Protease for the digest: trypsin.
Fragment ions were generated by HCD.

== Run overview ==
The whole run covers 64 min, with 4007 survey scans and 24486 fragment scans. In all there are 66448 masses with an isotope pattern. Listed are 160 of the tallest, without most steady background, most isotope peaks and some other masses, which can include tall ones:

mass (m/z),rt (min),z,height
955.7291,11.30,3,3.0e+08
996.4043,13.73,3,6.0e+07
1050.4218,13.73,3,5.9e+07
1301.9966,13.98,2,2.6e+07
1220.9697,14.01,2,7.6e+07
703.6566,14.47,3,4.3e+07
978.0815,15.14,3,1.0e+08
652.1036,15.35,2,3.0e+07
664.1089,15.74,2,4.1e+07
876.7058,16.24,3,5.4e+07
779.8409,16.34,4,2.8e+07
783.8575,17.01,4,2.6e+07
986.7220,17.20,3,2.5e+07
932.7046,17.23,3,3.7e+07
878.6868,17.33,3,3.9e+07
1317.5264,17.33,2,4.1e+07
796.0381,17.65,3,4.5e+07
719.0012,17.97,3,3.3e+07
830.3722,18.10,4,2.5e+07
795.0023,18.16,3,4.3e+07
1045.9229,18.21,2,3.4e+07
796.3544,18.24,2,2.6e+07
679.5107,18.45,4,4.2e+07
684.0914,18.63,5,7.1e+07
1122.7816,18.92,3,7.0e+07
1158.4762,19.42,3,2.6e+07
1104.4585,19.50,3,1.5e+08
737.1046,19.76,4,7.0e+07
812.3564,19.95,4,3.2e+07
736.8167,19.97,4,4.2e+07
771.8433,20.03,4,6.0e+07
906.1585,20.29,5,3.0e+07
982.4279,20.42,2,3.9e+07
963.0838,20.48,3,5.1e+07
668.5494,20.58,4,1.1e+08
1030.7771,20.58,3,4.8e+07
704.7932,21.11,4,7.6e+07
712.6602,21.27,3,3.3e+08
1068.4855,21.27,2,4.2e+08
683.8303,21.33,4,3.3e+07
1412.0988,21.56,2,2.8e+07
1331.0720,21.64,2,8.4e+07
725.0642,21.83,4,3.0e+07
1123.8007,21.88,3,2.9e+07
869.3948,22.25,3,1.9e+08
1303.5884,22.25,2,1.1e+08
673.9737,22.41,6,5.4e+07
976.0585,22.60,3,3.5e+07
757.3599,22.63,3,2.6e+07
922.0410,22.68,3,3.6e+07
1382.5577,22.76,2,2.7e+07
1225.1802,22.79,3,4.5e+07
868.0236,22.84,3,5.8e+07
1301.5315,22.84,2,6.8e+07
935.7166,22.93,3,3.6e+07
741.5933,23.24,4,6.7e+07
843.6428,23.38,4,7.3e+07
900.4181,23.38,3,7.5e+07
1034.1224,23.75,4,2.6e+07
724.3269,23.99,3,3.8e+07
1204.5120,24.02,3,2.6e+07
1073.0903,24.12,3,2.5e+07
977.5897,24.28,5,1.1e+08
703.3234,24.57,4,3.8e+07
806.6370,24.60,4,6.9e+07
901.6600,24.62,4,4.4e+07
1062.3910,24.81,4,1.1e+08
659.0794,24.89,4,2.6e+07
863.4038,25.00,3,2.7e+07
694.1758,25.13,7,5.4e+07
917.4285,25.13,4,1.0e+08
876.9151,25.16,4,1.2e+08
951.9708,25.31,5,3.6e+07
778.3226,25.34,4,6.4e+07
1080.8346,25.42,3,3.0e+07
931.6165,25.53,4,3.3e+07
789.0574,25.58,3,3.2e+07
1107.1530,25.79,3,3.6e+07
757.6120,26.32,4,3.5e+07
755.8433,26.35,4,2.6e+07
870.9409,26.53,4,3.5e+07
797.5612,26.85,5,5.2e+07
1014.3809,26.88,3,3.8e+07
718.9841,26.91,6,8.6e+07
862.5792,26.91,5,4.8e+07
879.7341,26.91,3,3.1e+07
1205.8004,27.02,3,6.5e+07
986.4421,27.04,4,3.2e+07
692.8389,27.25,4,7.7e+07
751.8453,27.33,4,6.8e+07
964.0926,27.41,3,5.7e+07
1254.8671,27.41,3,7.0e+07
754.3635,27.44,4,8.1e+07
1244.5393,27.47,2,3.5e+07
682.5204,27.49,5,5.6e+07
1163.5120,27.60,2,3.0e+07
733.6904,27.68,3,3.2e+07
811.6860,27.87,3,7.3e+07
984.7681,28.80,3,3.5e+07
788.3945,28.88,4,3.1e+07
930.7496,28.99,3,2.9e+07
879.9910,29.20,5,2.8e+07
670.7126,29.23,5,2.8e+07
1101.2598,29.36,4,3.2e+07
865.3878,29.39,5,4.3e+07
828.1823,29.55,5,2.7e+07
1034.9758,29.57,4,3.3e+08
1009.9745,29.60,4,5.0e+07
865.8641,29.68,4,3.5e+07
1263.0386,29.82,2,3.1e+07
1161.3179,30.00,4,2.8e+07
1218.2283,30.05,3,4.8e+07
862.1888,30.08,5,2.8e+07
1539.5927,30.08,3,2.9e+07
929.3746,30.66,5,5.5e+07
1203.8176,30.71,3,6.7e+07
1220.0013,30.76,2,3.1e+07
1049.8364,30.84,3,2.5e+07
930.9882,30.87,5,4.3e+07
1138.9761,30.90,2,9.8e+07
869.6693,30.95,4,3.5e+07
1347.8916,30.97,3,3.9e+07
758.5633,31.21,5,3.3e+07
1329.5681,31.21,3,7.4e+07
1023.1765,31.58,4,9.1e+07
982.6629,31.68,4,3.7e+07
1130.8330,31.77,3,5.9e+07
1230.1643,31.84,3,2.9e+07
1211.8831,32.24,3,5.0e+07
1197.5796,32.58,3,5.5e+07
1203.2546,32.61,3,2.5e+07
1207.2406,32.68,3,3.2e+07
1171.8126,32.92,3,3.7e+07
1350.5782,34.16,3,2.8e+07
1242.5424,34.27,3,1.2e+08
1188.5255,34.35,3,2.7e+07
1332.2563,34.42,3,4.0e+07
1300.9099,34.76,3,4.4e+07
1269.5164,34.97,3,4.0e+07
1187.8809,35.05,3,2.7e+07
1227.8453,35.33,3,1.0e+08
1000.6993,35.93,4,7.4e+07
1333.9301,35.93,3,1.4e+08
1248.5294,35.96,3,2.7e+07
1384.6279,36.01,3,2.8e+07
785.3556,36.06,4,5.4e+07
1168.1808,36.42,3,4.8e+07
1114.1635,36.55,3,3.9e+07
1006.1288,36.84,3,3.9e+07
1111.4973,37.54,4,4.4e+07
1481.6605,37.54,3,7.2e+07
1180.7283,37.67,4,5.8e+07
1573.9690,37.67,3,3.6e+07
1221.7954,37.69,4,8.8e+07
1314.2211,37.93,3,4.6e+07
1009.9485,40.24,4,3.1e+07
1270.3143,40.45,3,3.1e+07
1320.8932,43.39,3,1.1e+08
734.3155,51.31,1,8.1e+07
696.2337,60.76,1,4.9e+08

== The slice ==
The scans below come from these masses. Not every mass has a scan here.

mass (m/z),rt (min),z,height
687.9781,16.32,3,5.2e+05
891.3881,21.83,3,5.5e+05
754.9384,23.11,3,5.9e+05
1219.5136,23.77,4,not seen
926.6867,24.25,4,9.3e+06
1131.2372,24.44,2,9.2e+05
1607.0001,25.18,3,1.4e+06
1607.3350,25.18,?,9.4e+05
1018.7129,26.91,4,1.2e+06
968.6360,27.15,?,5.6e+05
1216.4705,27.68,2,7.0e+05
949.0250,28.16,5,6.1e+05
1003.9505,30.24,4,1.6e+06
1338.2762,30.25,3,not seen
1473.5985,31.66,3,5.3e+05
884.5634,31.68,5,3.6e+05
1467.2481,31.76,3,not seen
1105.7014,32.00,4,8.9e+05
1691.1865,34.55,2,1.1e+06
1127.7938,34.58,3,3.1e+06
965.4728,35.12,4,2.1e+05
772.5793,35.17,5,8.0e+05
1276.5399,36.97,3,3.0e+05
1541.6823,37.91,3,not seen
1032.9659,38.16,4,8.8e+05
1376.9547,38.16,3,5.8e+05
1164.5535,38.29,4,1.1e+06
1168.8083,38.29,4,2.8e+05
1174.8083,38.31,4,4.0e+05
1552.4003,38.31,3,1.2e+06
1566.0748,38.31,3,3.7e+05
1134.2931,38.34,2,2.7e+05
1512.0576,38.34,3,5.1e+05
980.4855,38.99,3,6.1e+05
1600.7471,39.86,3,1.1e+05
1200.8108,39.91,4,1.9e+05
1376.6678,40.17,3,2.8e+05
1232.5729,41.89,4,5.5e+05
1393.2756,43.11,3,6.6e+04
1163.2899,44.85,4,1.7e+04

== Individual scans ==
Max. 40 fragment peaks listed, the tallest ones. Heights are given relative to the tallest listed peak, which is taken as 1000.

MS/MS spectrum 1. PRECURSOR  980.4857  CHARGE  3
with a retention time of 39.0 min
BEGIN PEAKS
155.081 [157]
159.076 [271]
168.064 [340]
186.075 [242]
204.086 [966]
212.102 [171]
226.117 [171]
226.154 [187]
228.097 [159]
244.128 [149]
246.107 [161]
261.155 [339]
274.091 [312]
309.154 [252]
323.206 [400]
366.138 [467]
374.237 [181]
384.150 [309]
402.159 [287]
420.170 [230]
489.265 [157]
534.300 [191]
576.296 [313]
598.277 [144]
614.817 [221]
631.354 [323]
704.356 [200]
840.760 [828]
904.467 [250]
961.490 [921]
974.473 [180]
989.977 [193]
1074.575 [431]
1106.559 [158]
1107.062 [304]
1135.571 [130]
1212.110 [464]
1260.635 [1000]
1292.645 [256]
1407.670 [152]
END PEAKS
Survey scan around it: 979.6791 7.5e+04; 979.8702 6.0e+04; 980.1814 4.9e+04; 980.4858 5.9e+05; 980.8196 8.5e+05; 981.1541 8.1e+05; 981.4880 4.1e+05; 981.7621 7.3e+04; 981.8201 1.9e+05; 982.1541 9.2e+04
Sequences that fit: {"TGSSSPPGGPPKPGSQLDSMLGSLQSDLNK": "99%"}
Fragment annotation: internal-PG at 155.08, b(2) at 159.08, internal-PGG at 212.10, internal-PK at 226.15, b(3)-H2O at 228.10, y(2)-NH3 at 244.13, b(3) at 246.11, y(2) at 261.16, internal-PPGG at 309.15, internal-PPK at 323.21, y(3) at 374.24, b(5)-H2O at 402.16, b(5) at 420.17, y(4) at 489.27, internal-PGGPPK at 534.30, y(5) at 576.30, internal-PGSQLD at 598.28, y(6) at 704.36, y(8) at 904.47, y(9) at 961.49, precursor-H2O^3+ at 974.47, b(21)^2+ at 989.98, y(10) at 1074.58, y(21)^2+ at 1106.56, y(21)^2+ isotope at 1107.06, y(24)^2+ at 1212.11, y(25)^2+ at 1260.64, y(12) at 1292.65, y(13) at 1407.67

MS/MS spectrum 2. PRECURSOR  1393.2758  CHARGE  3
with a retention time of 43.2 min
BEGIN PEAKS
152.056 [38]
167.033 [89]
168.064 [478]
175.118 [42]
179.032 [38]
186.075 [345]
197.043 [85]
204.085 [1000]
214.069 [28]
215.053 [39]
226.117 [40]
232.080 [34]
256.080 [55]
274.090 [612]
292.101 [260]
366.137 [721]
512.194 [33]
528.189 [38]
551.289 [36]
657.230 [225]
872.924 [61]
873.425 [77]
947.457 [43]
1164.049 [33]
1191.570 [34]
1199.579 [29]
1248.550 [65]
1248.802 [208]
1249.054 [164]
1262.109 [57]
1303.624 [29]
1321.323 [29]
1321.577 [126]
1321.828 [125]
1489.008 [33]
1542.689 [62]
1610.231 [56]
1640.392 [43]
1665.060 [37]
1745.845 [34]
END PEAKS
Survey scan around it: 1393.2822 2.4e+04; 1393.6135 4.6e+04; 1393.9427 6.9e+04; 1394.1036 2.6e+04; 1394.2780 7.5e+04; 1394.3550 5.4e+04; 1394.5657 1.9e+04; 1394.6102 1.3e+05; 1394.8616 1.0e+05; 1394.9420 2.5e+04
Sequences that fit: none found

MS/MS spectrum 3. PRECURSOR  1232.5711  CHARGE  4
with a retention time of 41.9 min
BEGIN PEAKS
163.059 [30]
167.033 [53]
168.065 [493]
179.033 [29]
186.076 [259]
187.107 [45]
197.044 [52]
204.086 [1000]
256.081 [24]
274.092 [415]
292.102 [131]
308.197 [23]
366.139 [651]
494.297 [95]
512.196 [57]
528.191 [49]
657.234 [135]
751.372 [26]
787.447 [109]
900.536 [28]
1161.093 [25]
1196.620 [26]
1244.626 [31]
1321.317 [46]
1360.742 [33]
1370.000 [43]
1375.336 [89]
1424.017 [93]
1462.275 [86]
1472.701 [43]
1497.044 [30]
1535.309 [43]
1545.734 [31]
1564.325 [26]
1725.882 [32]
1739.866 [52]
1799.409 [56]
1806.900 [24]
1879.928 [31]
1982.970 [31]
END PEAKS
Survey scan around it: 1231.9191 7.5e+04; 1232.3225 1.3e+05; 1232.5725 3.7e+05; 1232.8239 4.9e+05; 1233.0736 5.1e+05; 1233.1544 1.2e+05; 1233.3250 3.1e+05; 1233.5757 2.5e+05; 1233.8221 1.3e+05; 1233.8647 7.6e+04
Sequences that fit: no reliable match

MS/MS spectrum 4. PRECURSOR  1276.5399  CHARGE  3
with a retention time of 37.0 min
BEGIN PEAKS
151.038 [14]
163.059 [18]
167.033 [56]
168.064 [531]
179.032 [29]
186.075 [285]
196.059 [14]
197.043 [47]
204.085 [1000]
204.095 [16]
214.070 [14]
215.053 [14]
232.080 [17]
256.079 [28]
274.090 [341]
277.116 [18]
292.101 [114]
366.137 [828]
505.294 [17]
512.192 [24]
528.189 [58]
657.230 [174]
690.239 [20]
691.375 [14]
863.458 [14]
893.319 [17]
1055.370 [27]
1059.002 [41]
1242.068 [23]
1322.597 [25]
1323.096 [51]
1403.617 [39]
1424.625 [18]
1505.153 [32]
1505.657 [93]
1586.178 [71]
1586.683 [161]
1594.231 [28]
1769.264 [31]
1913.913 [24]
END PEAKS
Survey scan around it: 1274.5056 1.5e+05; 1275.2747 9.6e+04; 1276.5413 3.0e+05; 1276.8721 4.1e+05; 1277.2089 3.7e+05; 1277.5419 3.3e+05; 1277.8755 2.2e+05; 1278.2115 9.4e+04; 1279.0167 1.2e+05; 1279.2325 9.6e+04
Sequences that fit: {"FEVDSPVYNATWSASLK, glycosylated (about 1914 Da of glycan, composition uncertain)": "90%"}
Fragment annotation: ox HexNAc-2H2O at 168.06, ox HexNAc-H2O at 186.08, ox HexNAc at 204.09, ox NeuAc-H2O at 274.09, b(2) at 277.12, ox NeuAc at 292.10, ox HexHexNAc at 366.14, y(5) at 505.29, ox Hex2HexNAc at 528.19, ox HexHexNAcNeuAc at 657.23, y(6) at 691.38, y(8) at 863.46, Y1^2+ at 1059.00, Y4^2+ at 1322.60, Y4^2+ isotope at 1323.10, Y5^2+ at 1403.62, Y0 at 1913.91

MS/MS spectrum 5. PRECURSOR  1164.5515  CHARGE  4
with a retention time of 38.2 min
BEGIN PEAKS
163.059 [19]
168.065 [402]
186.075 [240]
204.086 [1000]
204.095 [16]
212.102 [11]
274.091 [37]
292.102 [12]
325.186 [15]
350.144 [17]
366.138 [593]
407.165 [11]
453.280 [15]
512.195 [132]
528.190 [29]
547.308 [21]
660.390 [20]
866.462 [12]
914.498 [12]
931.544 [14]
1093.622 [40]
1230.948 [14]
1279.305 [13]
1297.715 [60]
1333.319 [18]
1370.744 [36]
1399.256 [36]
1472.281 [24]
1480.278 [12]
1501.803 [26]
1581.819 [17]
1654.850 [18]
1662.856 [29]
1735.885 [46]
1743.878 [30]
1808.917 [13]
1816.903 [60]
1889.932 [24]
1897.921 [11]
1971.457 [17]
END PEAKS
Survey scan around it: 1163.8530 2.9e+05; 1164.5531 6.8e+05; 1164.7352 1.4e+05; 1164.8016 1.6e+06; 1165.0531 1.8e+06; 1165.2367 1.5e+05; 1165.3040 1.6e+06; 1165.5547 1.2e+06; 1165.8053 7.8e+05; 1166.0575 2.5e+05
Sequences that fit: {"IIEGEPNLKVPGN[+2262.8143]VTAVLGETLK picked at isotope +1": "90%"}
Fragment annotation: ox HexNAc-2H2O at 168.07, ox HexNAc-H2O at 186.08, ox HexNAc at 204.09, internal-PN at 212.10, ox NeuAc-H2O at 274.09, ox NeuAc at 292.10, internal-PNL at 325.19, ox HexHexNAc at 366.14, internal-PNLK at 453.28, ox HexHexNAcFuc at 512.20, ox Hex2HexNAc at 528.19, y(5) at 547.31, y(6) at 660.39, b(8) at 866.46, y(9) at 931.54, b(10) at 1093.62, Y1^2+ at 1297.72, Y1+Fuc^2+ at 1370.74, Y2^2+ at 1399.26, Y2+Fuc^2+ at 1472.28, Y3^2+ at 1480.28

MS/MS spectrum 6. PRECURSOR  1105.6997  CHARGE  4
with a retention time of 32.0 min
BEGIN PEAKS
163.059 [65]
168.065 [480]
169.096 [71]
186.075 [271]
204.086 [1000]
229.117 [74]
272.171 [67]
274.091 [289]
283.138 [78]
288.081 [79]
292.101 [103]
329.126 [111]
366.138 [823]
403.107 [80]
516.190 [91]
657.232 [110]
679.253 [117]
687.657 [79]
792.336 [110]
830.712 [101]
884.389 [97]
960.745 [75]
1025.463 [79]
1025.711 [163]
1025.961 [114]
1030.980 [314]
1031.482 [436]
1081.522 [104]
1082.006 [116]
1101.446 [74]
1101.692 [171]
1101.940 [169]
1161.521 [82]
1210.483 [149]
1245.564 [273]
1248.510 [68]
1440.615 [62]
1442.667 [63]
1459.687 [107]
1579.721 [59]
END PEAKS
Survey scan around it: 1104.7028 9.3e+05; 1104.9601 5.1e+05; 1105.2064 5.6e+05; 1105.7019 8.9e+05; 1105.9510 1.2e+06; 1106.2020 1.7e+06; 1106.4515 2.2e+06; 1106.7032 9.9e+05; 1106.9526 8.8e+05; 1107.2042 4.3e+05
Sequences that fit: {"LDDGDYLC[+57.0215]EDGC[+57.0215]QN[+0.9840]NC[+57.0215]PAC[+57.0215]TPGQAQHYEGDRLC[+57.0215]GMLTK": "40%", "LDDGDYLC[+57.0215]EDGC[+57.0215]QNN[+0.9840]C[+57.0215]PAC[+57.0215]TPGQAQHYEGDRLC[+57.0215]GMLTK": "40%", "something else": "20%"}
Fragment annotation (top candidate): b(2) at 229.12, internal-PGQ at 283.14, internal-DDG at 288.08, internal-C[+57.0215]PA at 329.13, internal-DDGD at 403.11, b(5) at 516.19, b(6) at 679.25, y(18)^3+ at 687.66, b(7) at 792.34, y(22)^3+ at 830.71, y(18)^2+ at 1030.98, y(18)^2+ isotope at 1031.48, precursor-NH3^4+ at 1101.45, precursor-NH3^4+ isotope at 1101.69, precursor-NH3^4+ 2nd isotope at 1101.94, y(20)^2+ at 1161.52, y(22)^2+ at 1245.56, y(12) at 1442.67, y(13) at 1579.72

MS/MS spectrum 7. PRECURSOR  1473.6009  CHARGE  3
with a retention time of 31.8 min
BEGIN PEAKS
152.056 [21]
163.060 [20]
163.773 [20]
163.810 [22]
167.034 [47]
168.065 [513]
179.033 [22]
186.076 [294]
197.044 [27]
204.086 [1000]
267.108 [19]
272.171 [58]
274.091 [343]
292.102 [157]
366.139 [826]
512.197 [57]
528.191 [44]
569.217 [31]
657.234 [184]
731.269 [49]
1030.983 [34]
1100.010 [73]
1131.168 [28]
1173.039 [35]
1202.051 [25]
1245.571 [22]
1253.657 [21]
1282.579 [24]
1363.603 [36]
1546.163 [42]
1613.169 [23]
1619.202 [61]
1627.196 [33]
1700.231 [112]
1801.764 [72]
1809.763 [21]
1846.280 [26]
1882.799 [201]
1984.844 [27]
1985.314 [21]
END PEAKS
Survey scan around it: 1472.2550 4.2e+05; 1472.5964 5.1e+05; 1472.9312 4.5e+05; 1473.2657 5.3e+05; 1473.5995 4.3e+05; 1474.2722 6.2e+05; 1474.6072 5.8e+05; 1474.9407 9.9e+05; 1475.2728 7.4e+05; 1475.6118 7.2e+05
Sequences that fit: {"LDDGDYLC[+57.0215]EDGC[+57.0215]QNNC[+57.0215]PAC[+57.0215]TPGQAQHYEGDRLC[+57.0215]GMLTK": "60%", "something else": "40%"}
Fragment annotation: y(18)^2+ at 1030.98, y(22)^2+ at 1245.57

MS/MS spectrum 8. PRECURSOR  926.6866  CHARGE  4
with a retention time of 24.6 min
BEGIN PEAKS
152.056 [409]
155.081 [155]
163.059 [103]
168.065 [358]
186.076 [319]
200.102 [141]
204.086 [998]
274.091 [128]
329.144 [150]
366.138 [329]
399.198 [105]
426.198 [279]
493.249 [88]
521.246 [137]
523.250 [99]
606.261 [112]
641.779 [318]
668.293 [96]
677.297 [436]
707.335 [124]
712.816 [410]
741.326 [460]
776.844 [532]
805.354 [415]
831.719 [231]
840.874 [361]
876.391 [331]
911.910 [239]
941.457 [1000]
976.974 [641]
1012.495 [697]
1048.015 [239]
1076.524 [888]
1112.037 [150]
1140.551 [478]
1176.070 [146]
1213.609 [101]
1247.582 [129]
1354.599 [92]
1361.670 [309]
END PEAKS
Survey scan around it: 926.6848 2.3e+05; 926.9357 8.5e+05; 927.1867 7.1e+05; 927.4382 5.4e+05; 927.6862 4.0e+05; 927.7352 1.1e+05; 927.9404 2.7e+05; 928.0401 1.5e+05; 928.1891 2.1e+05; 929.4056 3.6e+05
Sequences that fit: no peptide assigned

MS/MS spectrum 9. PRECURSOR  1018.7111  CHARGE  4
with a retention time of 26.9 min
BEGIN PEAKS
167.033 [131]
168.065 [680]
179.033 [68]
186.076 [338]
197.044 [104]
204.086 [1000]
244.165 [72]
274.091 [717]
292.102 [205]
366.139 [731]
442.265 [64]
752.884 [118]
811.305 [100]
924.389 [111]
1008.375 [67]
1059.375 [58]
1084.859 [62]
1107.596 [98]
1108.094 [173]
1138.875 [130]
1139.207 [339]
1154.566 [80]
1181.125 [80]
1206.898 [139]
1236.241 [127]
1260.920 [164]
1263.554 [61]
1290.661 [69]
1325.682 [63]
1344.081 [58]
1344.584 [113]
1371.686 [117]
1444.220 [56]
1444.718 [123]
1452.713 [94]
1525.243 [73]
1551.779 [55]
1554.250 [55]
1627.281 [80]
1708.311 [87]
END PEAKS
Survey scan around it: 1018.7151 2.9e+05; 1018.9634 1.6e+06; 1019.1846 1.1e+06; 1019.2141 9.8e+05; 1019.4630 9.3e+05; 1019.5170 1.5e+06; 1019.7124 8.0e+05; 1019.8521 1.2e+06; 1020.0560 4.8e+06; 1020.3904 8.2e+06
Sequences that fit: none found

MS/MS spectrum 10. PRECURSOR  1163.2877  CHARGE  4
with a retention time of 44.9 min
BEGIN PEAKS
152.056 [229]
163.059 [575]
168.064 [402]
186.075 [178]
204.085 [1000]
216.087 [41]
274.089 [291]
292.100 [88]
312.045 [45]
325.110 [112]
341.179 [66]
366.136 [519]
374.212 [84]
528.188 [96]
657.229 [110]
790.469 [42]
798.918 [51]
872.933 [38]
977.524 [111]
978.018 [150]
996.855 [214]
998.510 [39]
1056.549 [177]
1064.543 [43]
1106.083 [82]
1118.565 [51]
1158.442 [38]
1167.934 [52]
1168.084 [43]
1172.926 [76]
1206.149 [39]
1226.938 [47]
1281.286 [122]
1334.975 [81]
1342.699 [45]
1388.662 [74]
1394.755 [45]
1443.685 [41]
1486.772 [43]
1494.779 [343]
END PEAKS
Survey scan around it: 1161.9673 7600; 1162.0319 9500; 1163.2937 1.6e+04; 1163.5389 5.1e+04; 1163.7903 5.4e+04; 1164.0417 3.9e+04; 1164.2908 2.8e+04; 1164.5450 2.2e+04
Sequences that fit: {"LNFSLVGTPLSAFGNLRPVLAEDAQR, glycosylated (about 1865 Da of glycan, composition uncertain)": "90%"}
Fragment annotation: ox HexNAc-2H2O at 168.06, ox HexNAc-H2O at 186.08, ox HexNAc at 204.09, ox HexHexNAc at 366.14, y(3) at 374.21, ox Hex2HexNAc at 528.19, y(18)^2+ at 977.52, y(18)^2+ isotope at 978.02, Y1^3+ at 996.86, y(9) at 998.51, y(20)^2+ at 1056.55, Y2^3+ at 1064.54, y(21)^2+ at 1106.08, Y3^3+ at 1118.57, y(23)^2+ at 1206.15, Y1^2+ at 1494.78

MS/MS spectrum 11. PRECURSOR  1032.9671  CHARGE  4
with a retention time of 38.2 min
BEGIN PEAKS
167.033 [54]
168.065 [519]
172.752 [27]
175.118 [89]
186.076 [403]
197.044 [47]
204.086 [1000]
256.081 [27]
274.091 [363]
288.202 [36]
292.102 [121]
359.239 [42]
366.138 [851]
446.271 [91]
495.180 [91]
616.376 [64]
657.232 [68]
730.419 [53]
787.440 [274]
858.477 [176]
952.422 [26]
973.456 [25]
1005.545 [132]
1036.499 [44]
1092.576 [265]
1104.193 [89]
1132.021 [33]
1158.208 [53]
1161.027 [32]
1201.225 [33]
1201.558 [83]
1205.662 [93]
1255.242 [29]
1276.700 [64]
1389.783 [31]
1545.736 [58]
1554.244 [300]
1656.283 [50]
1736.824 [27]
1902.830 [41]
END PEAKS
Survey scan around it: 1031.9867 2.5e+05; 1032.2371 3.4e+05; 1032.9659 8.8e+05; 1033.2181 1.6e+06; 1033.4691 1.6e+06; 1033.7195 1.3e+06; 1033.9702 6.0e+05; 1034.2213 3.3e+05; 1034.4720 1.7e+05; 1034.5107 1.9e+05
Sequences that fit: {"ADEATTQKQSGEDNQDLAISFAGNGLSALR and O-linked sugar of composition HexNAc2Hex2NeuAc1 (+1021.360 Da), position not fixed by the fragments": "90%"}
Fragment annotation: ox HexNAc-2H2O at 168.07, y(1) at 175.12, ox HexNAc-H2O at 186.08, ox HexNAc at 204.09, ox NeuAc-H2O at 274.09, y(2) at 288.20, ox NeuAc at 292.10, y(3) at 359.24, ox HexHexNAc at 366.14, y(4) at 446.27, y(6) at 616.38, ox HexHexNAcNeuAc at 657.23, y(7) at 730.42, y(8) at 787.44, y(9) at 858.48, b(9) at 973.46, y(10) at 1005.55, Y0^3+ at 1036.50, y(11) at 1092.58, Y1^3+ at 1104.19, b(22)^2+ at 1161.03, y(12) at 1205.66, y(13) at 1276.70, y(14) at 1389.78, Y0^2+ at 1554.24, b(18) at 1902.83

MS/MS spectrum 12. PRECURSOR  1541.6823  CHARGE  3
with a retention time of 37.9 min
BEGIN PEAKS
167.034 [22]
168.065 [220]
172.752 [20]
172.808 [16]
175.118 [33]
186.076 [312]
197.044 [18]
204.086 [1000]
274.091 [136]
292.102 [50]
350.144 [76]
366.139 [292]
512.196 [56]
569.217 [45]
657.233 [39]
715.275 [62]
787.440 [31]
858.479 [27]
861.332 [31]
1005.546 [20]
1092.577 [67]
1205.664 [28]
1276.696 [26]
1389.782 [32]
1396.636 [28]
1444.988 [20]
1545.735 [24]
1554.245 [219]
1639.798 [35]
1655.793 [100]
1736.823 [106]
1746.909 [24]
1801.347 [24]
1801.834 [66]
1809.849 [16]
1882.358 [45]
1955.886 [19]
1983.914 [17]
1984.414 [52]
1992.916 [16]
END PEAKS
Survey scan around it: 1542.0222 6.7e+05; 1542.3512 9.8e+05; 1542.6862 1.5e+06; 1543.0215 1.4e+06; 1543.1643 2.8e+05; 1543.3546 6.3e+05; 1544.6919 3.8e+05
Sequences that fit: unidentified

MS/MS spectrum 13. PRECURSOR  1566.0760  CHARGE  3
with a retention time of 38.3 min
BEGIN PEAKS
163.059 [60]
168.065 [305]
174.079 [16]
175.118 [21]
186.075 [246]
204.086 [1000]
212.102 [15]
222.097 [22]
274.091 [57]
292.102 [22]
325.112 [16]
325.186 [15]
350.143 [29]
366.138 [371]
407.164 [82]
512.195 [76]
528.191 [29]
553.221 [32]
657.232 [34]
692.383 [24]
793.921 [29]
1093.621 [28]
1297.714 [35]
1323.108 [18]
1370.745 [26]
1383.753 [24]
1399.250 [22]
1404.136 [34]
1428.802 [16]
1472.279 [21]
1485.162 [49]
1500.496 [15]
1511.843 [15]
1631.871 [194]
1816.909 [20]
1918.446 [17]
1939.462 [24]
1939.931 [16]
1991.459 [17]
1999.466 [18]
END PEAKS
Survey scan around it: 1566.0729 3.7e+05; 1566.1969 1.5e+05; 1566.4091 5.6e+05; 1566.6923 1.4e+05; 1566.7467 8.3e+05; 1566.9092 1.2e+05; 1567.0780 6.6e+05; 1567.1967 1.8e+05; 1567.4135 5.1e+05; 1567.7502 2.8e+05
Sequences that fit: no reliable match

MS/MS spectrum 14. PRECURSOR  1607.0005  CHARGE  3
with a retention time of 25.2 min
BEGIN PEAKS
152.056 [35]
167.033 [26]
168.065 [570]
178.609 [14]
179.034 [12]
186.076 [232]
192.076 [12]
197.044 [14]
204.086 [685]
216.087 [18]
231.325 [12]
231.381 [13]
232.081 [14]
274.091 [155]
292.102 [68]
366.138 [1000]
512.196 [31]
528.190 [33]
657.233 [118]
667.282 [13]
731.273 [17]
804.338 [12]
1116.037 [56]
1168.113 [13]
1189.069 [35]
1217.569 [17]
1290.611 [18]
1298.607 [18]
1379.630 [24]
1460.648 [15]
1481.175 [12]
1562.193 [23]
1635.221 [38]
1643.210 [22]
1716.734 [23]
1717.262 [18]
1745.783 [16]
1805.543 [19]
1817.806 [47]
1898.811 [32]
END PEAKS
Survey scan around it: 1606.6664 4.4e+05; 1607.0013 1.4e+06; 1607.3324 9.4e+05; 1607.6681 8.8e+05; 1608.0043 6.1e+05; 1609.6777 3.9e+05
Sequences that fit: none found

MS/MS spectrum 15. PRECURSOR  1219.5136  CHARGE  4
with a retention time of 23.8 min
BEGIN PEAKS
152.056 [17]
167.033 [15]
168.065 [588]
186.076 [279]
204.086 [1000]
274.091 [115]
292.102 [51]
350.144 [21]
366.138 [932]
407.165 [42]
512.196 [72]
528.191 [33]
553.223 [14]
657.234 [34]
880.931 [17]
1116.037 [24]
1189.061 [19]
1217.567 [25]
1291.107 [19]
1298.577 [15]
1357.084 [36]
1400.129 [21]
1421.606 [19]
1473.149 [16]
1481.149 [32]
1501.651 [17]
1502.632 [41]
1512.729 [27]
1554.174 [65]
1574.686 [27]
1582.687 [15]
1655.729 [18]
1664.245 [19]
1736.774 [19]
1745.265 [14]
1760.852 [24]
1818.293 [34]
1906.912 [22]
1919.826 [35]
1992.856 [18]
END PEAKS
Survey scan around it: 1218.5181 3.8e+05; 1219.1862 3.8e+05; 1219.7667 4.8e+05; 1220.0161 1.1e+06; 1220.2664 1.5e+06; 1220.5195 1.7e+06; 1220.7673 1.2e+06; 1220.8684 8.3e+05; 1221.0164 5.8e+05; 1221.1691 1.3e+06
Sequences that fit: no peptide assigned

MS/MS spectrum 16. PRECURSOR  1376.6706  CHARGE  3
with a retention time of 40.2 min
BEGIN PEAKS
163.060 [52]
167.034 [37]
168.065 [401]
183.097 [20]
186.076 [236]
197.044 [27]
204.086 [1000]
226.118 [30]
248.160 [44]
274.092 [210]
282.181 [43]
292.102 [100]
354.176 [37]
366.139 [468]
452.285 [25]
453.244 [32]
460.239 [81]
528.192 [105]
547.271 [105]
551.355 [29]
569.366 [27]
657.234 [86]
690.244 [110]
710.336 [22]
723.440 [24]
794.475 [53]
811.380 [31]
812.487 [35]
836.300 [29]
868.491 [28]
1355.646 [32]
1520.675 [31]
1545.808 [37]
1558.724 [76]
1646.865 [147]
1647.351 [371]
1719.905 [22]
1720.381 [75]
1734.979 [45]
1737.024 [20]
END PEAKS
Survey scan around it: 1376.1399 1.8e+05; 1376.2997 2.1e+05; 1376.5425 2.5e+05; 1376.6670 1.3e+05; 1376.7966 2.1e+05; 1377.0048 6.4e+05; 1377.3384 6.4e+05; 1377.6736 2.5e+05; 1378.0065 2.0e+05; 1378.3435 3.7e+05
Sequences that fit: unidentified

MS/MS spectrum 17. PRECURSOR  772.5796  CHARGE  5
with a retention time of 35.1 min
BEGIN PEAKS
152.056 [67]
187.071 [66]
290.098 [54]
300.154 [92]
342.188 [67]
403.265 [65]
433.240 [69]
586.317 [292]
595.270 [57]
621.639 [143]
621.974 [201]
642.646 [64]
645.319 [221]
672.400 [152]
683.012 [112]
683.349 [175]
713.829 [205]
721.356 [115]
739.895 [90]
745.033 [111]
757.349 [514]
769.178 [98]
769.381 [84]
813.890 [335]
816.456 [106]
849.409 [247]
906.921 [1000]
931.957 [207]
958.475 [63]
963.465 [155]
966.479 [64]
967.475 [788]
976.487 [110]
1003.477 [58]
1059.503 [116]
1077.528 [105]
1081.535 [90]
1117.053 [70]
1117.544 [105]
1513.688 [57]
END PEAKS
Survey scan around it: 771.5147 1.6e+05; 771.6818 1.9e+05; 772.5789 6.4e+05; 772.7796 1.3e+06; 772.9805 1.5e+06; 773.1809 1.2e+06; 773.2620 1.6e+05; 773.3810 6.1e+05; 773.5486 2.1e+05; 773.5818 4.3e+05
Sequences that fit: {"KEGITGPPADSSKPIGPDDAIDALSSDFTC[+57.0215]GSPTAAGKK": "90%"}
Fragment annotation: internal-EG at 187.07, internal-DSS at 290.10, internal-EGI at 300.15, b(7)^2+ at 342.19, y(4) at 403.27, b(6) at 586.32, internal-PIGPDD at 595.27, b(19)^3+ at 621.64, b(19)^3+ isotope at 621.97, y(19)^3+ at 642.65, b(20)^3+ at 645.32, y(7) at 672.40, b(21)^3+ at 683.01, b(14)^2+ at 683.35, y(14)^2+ at 713.83, b(22)^3+ at 721.36, b(15)^2+ at 739.90, b(23)^3+ at 745.03, y(15)^2+ at 757.35, precursor-NH3^5+ at 769.18, precursor-NH3^5+ isotope at 769.38, y(16)^2+ at 813.89, y(9) at 816.46, y(17)^2+ at 849.41, y(18)^2+ at 906.92, b(19)^2+ at 931.96, y(10)-H2O at 958.48, y(19)^2+ at 963.47, b(10) at 966.48, b(20)^2+ at 967.48, y(10) at 976.49, y(30)^3+ at 1003.48, y(32)^3+ at 1059.50, y(11) at 1077.53, b(22)^2+ at 1081.54, b(23)^2+ at 1117.05, y(15) at 1513.69

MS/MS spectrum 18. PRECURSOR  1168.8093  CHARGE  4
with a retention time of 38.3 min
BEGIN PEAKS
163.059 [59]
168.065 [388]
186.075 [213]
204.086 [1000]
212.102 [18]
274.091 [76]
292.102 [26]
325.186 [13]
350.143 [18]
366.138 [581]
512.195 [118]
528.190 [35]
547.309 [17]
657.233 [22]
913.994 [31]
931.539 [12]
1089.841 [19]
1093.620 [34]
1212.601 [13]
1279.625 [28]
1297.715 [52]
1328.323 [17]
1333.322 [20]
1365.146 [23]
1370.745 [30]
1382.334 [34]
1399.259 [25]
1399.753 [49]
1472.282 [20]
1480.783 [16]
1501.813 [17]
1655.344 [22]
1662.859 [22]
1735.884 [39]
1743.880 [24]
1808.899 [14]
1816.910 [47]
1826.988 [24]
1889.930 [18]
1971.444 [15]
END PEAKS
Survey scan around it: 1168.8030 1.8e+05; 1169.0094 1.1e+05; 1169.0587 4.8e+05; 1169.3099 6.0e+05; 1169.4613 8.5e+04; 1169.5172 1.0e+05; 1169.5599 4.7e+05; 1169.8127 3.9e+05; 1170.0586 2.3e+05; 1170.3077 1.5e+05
Sequences that fit: no reliable match

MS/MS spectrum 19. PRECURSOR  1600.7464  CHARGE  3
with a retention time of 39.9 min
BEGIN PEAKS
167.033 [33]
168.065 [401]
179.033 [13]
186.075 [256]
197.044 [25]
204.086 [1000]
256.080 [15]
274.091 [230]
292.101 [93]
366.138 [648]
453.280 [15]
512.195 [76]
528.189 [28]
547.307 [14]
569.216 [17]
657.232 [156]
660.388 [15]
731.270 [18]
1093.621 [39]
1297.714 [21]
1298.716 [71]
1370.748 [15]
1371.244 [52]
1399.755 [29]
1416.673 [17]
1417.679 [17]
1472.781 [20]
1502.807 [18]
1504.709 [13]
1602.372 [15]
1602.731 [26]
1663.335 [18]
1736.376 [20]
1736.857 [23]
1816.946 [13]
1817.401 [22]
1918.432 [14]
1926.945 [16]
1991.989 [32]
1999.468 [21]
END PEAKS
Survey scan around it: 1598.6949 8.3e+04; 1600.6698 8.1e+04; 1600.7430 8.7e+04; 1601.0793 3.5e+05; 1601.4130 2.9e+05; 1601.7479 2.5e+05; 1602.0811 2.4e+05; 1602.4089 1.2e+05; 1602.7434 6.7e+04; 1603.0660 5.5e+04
Sequences that fit: no confident match

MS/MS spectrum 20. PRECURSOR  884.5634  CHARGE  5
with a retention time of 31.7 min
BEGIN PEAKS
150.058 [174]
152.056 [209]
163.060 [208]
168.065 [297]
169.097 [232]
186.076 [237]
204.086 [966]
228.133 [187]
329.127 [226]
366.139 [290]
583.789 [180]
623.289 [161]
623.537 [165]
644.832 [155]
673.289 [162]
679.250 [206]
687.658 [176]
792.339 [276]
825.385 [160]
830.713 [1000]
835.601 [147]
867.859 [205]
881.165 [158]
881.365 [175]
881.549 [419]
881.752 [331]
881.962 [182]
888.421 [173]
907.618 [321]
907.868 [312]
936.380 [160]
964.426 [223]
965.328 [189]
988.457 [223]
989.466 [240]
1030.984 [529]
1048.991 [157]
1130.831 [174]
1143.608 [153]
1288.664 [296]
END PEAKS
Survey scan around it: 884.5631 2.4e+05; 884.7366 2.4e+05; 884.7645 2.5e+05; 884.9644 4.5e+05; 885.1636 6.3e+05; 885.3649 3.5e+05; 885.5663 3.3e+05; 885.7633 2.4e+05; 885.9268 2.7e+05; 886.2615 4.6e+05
Sequences that fit: {"LDDGDYLC[+57.0215]EDGC[+57.0215]QNNC[+57.0215]PAC[+57.0215]TPGQAQHYEGDRLC[+57.0215]GMLTK": "60%", "something else": "40%"}
Fragment annotation: internal-C[+57.0215]PA at 329.13, b(6) at 679.25, y(18)^3+ at 687.66, b(7) at 792.34, y(22)^3+ at 830.71, precursor-NH3^5+ at 881.17, precursor-NH3^5+ isotope at 881.37, y(18)^2+ at 1030.98

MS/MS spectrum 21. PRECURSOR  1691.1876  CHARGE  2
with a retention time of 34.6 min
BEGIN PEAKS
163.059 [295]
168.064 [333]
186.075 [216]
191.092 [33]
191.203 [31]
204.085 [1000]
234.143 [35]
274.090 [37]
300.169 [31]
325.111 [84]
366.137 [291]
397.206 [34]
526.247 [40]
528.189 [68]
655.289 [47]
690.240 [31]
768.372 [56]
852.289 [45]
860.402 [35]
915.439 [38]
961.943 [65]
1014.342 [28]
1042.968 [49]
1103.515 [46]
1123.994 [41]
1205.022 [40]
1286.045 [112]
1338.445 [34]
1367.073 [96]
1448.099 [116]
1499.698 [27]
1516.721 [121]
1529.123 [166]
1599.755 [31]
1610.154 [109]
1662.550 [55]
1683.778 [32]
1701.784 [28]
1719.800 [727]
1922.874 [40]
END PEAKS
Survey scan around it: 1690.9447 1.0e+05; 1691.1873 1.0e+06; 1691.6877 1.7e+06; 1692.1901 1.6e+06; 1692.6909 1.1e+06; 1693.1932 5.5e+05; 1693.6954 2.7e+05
Sequences that fit: {"LWNSTFLEEYSK, glycosylated (about 1865 Da of glycan, composition uncertain)": "90%"}
Fragment annotation: ox HexNAc-2H2O at 168.06, ox HexNAc-H2O at 186.08, ox HexNAc at 204.09, y(2) at 234.14, b(2) at 300.17, ox HexHexNAc at 366.14, y(3) at 397.21, y(4) at 526.25, ox Hex2HexNAc at 528.19, y(5) at 655.29, y(6) at 768.37, Y1^2+ at 860.40, y(7) at 915.44, Y2^2+ at 961.94, Y3^2+ at 1042.97, y(9) at 1103.52, Y4^2+ at 1123.99, Y5^2+ at 1205.02, Y0 at 1516.72, Y1 at 1719.80, Y2 at 1922.87

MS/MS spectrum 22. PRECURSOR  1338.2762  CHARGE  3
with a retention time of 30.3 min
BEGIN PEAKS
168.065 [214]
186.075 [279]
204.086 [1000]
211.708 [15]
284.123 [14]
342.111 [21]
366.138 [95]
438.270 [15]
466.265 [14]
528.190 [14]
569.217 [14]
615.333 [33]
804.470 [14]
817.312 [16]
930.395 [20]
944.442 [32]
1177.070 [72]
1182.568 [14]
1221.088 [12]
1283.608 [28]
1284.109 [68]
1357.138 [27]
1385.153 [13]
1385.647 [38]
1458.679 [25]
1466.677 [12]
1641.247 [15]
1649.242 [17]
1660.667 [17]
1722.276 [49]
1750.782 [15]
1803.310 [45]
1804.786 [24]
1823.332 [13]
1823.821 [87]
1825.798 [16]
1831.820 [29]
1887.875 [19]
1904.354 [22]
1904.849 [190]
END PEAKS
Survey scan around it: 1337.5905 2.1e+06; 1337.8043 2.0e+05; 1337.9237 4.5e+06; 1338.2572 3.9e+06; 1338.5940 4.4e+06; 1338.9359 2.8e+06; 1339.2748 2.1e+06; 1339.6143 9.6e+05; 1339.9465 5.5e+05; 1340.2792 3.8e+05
Sequences that fit: {"DPSC[+57.0215]QTQISDSPADASPPTGLPDAEDSEVSSQKPIEEK": "60%", "something else": "40%"}
Fragment annotation: y(5) at 615.33, b(7) at 817.31, b(8) at 930.40, y(17)^2+ at 944.44, y(22)^2+ at 1177.07, y(13)-NH3 at 1458.68, b(16) at 1660.67, y(17) at 1887.88

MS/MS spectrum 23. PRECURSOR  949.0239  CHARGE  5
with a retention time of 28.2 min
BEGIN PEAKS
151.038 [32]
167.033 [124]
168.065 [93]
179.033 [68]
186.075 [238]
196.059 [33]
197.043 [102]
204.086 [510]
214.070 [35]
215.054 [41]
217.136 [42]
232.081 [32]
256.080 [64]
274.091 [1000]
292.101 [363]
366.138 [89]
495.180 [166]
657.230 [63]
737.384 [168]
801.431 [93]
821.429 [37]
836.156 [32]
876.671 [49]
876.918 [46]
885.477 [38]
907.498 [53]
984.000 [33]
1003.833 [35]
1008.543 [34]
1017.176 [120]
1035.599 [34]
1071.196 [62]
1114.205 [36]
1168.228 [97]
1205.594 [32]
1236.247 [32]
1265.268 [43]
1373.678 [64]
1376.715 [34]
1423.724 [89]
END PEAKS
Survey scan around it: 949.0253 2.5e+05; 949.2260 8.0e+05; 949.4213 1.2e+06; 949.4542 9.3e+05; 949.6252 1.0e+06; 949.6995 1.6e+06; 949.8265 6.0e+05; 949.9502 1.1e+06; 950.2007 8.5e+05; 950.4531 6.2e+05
Sequences that fit: unknown

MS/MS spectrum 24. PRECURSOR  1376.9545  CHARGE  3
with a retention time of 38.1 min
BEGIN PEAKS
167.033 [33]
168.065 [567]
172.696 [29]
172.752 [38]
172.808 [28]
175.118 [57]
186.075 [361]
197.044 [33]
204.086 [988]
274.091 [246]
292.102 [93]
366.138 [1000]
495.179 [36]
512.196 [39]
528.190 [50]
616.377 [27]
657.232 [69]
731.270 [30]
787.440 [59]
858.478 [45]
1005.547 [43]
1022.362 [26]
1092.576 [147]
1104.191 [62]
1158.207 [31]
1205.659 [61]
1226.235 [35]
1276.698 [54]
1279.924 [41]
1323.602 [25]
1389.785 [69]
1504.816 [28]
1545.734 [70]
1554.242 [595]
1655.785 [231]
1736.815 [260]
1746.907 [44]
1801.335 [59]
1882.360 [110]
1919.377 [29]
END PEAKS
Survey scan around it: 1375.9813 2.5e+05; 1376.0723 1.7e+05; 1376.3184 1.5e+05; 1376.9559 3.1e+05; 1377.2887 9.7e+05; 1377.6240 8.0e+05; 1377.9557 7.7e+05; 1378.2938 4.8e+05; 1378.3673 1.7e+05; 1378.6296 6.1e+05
Sequences that fit: none found

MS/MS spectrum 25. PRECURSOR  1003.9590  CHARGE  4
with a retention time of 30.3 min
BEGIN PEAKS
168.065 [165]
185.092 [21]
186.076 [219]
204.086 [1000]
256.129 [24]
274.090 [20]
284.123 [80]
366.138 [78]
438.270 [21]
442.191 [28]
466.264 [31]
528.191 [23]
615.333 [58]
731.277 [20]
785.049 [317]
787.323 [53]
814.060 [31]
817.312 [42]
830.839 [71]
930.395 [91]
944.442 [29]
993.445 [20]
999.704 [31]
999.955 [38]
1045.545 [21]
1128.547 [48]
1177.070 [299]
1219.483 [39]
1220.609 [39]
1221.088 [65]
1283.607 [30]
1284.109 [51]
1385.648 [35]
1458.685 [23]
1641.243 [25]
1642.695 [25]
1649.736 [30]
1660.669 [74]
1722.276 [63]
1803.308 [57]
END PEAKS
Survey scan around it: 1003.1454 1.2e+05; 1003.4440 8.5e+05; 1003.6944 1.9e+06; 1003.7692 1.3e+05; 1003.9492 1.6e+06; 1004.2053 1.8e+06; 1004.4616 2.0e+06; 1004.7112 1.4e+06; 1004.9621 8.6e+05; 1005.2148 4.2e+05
Sequences that fit: {"DPSC[+57.0215]QTQISDSPADASPPTGLPDAEDSEVSSQKPIEEK": "60%", "something else": "40%"}
Fragment annotation: a(2) at 185.09, internal-SPA at 256.13, internal-PAD at 284.12, internal-PADAS at 442.19, internal-PPTGL at 466.26, internal-PDAED at 528.19, y(5) at 615.33, y(22)^3+ at 785.05, y(23)^3+ at 814.06, b(7) at 817.31, b(8) at 930.40, y(17)^2+ at 944.44, precursor-NH3^4+ at 999.70, precursor-NH3^4+ isotope at 999.96, y(9) at 1045.55, y(21)^2+ at 1128.55, y(22)^2+ at 1177.07, b(11) at 1219.48, y(13)-NH3 at 1458.69, b(16) at 1660.67

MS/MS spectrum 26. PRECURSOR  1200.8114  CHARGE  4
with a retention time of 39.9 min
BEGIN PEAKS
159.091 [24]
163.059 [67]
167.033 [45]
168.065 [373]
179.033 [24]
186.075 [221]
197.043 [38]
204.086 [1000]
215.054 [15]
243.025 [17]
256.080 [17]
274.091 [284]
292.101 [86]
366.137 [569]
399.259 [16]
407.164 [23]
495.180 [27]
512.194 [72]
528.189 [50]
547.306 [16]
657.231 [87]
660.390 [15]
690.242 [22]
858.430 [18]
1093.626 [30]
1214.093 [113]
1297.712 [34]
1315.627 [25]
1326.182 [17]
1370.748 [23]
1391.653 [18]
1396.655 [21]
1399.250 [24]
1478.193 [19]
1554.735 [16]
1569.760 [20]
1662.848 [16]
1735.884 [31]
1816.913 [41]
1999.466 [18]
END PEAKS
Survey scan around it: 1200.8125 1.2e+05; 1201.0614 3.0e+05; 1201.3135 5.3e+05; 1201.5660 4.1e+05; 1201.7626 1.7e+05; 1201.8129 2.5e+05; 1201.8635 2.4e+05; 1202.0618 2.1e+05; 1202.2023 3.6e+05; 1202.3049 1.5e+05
Sequences that fit: none found

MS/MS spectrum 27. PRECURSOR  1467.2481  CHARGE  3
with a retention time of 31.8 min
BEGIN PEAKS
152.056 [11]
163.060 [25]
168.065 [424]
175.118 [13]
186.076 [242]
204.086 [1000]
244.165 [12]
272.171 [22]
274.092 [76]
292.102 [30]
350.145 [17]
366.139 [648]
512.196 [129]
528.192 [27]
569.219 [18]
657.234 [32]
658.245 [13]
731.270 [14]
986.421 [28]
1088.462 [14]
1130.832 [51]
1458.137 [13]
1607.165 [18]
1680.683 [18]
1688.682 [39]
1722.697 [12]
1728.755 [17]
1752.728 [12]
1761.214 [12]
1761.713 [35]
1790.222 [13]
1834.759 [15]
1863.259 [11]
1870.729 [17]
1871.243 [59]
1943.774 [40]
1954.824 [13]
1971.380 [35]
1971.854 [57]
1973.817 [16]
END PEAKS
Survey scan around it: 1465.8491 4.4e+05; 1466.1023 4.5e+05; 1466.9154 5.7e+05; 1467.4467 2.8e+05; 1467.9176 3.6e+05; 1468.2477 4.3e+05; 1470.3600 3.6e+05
Sequences that fit: unassigned

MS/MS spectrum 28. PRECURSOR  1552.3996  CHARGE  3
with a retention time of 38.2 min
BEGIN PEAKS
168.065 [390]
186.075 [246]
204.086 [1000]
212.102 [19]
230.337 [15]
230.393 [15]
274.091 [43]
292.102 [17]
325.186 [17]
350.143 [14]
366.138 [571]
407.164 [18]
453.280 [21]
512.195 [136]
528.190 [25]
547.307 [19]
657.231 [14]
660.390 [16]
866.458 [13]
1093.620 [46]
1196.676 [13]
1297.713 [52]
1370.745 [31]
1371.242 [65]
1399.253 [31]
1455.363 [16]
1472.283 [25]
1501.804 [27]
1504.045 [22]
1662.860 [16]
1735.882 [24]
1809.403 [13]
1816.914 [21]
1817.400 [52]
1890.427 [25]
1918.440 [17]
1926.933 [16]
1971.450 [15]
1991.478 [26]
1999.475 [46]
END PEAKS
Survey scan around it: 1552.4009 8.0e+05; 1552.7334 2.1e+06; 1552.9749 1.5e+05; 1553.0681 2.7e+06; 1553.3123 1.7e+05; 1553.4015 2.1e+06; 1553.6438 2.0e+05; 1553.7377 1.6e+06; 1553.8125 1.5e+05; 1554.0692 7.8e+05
Sequences that fit: not identified

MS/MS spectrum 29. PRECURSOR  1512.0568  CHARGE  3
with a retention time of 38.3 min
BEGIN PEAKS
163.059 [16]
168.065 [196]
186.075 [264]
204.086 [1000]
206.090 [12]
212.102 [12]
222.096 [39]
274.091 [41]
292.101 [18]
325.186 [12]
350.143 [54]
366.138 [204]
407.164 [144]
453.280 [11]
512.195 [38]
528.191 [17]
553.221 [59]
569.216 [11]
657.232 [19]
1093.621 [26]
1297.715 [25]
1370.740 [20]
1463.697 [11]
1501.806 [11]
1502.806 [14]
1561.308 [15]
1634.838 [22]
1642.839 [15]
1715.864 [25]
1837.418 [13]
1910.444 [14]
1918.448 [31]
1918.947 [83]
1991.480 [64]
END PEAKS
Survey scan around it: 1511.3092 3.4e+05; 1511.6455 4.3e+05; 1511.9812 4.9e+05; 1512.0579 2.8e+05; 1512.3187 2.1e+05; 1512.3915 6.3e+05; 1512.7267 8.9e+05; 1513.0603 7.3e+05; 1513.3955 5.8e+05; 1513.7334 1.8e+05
Sequences that fit: unknown

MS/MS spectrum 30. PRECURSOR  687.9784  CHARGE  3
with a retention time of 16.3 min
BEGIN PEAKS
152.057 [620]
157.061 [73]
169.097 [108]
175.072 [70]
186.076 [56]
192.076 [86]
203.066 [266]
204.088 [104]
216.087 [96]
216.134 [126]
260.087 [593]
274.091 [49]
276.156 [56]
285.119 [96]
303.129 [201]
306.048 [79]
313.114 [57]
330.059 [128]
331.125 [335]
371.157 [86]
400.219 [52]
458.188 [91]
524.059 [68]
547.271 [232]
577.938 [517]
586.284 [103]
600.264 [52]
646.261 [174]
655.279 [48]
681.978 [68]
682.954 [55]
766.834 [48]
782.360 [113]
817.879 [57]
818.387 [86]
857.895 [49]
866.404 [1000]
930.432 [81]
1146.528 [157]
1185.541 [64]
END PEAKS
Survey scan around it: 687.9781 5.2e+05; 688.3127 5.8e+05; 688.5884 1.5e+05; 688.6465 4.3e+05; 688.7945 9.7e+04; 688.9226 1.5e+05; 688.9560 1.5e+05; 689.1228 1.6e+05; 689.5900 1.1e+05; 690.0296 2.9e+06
Sequences that fit: {"SDGAPASDSKPGSSEAAPSSKE": "90%"}
Fragment annotation: internal-AP at 169.10, a(2) at 175.07, b(2) at 203.07, internal-SK at 216.13, b(3) at 260.09, y(2) at 276.16, a(4) at 303.13, b(4)-H2O at 313.11, b(4) at 331.13, internal-PASD at 371.16, internal-PSSK at 400.22, internal-PASDS at 458.19, y(5) at 547.27, internal-PASDSK at 586.28, precursor-H2O^3+ at 681.98, y(16)^2+ at 782.36, y(17)^2+ at 817.88, y(8) at 818.39, y(18)-NH3^2+ at 857.90, y(18)^2+ at 866.40, y(20)^2+ at 930.43, y(12) at 1146.53

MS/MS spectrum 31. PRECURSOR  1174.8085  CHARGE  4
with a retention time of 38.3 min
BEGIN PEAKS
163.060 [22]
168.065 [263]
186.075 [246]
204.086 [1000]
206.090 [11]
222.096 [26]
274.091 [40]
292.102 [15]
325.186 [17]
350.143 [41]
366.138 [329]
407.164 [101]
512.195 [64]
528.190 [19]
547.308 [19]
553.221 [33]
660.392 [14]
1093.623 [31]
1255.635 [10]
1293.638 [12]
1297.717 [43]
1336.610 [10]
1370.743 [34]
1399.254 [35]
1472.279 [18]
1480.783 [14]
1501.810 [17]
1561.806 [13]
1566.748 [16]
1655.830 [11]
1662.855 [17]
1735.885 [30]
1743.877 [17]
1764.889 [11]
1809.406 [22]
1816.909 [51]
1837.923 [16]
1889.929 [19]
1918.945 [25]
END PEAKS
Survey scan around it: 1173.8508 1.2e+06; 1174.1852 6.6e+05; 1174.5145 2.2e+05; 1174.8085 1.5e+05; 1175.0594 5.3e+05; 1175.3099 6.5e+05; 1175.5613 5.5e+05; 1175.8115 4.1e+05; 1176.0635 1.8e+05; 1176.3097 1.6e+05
Sequences that fit: unknown

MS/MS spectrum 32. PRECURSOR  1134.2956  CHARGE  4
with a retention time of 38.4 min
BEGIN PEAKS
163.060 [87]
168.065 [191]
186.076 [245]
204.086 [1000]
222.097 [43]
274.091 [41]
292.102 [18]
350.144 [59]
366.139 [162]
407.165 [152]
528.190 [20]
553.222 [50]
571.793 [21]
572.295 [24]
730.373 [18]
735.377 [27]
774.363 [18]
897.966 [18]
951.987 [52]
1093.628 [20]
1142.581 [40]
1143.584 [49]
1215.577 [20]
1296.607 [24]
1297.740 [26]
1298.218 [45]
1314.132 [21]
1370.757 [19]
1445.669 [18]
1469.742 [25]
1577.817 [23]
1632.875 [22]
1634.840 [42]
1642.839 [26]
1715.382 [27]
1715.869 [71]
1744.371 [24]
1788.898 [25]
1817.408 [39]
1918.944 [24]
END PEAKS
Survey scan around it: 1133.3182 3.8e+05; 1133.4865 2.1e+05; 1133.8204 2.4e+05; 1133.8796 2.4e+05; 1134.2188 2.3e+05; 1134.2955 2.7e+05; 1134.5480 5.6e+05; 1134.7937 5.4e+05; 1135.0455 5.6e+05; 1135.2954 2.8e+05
Sequences that fit: unassigned

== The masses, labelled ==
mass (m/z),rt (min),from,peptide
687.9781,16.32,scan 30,SDGAPASDSKPGSSEAAPSSKE
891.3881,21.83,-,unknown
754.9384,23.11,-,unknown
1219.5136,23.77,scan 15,unknown
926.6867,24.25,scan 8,unknown
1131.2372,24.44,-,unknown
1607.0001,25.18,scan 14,unknown
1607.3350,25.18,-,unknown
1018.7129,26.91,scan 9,unknown
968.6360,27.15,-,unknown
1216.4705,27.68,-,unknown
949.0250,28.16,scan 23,unknown
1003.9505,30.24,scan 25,DPSC[+57.0215]QTQISDSPADASPPTGLPDAEDSEVSSQKPIEEK (uncertain)
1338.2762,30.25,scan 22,DPSC[+57.0215]QTQISDSPADASPPTGLPDAEDSEVSSQKPIEEK (uncertain)
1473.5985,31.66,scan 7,LDDGDYLC[+57.0215]EDGC[+57.0215]QNNC[+57.0215]PAC[+57.0215]TPGQAQHYEGDRLC[+57.0215]GMLTK (uncertain)
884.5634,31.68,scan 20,LDDGDYLC[+57.0215]EDGC[+57.0215]QNNC[+57.0215]PAC[+57.0215]TPGQAQHYEGDRLC[+57.0215]GMLTK (uncertain)
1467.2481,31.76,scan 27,unknown
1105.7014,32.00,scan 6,LDDGDYLC[+57.0215]EDGC[+57.0215]QN[+0.9840]NC[+57.0215]PAC[+57.0215]TPGQAQHYEGDRLC[+57.0215]GMLTK (only a guess)
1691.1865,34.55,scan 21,"LWNSTFLEEYSK with an N-glycan of about 1865 Da, composition not settled"
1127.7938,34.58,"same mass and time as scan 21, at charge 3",LWNSTFLEEYSK carrying about 1865 Da of N-glycan of unsettled composition
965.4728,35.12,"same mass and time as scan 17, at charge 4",KEGITGPPADSSKPIGPDDAIDALSSDFTC[+57.0215]GSPTAAGKK
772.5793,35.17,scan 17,KEGITGPPADSSKPIGPDDAIDALSSDFTC[+57.0215]GSPTAAGKK
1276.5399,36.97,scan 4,"FEVDSPVYNATWSASLK, glycosylated (about 1914 Da of glycan, composition uncertain)"
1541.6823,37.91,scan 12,unknown
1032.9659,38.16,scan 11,"ADEATTQKQSGEDNQDLAISFAGNGLSALR and O-linked sugar of composition HexNAc2Hex2NeuAc1 (+1021.360 Da), position not fixed by the fragments"
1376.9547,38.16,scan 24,unknown
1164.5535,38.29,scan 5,IIEGEPNLKVPGN[+2262.8143]VTAVLGETLK picked at isotope +1
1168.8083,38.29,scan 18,unknown
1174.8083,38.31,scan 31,unknown
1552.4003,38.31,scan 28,unknown
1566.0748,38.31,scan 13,unknown
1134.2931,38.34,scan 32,unknown
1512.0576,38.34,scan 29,unknown
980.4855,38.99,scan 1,TGSSSPPGGPPKPGSQLDSMLGSLQSDLNK
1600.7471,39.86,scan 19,unknown
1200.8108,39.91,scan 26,unknown
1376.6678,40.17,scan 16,unknown
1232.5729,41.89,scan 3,unknown
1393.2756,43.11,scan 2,unknown
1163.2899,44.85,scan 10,"LNFSLVGTPLSAFGNLRPVLAEDAQR, glycosylated (about 1865 Da of glycan, composition uncertain)"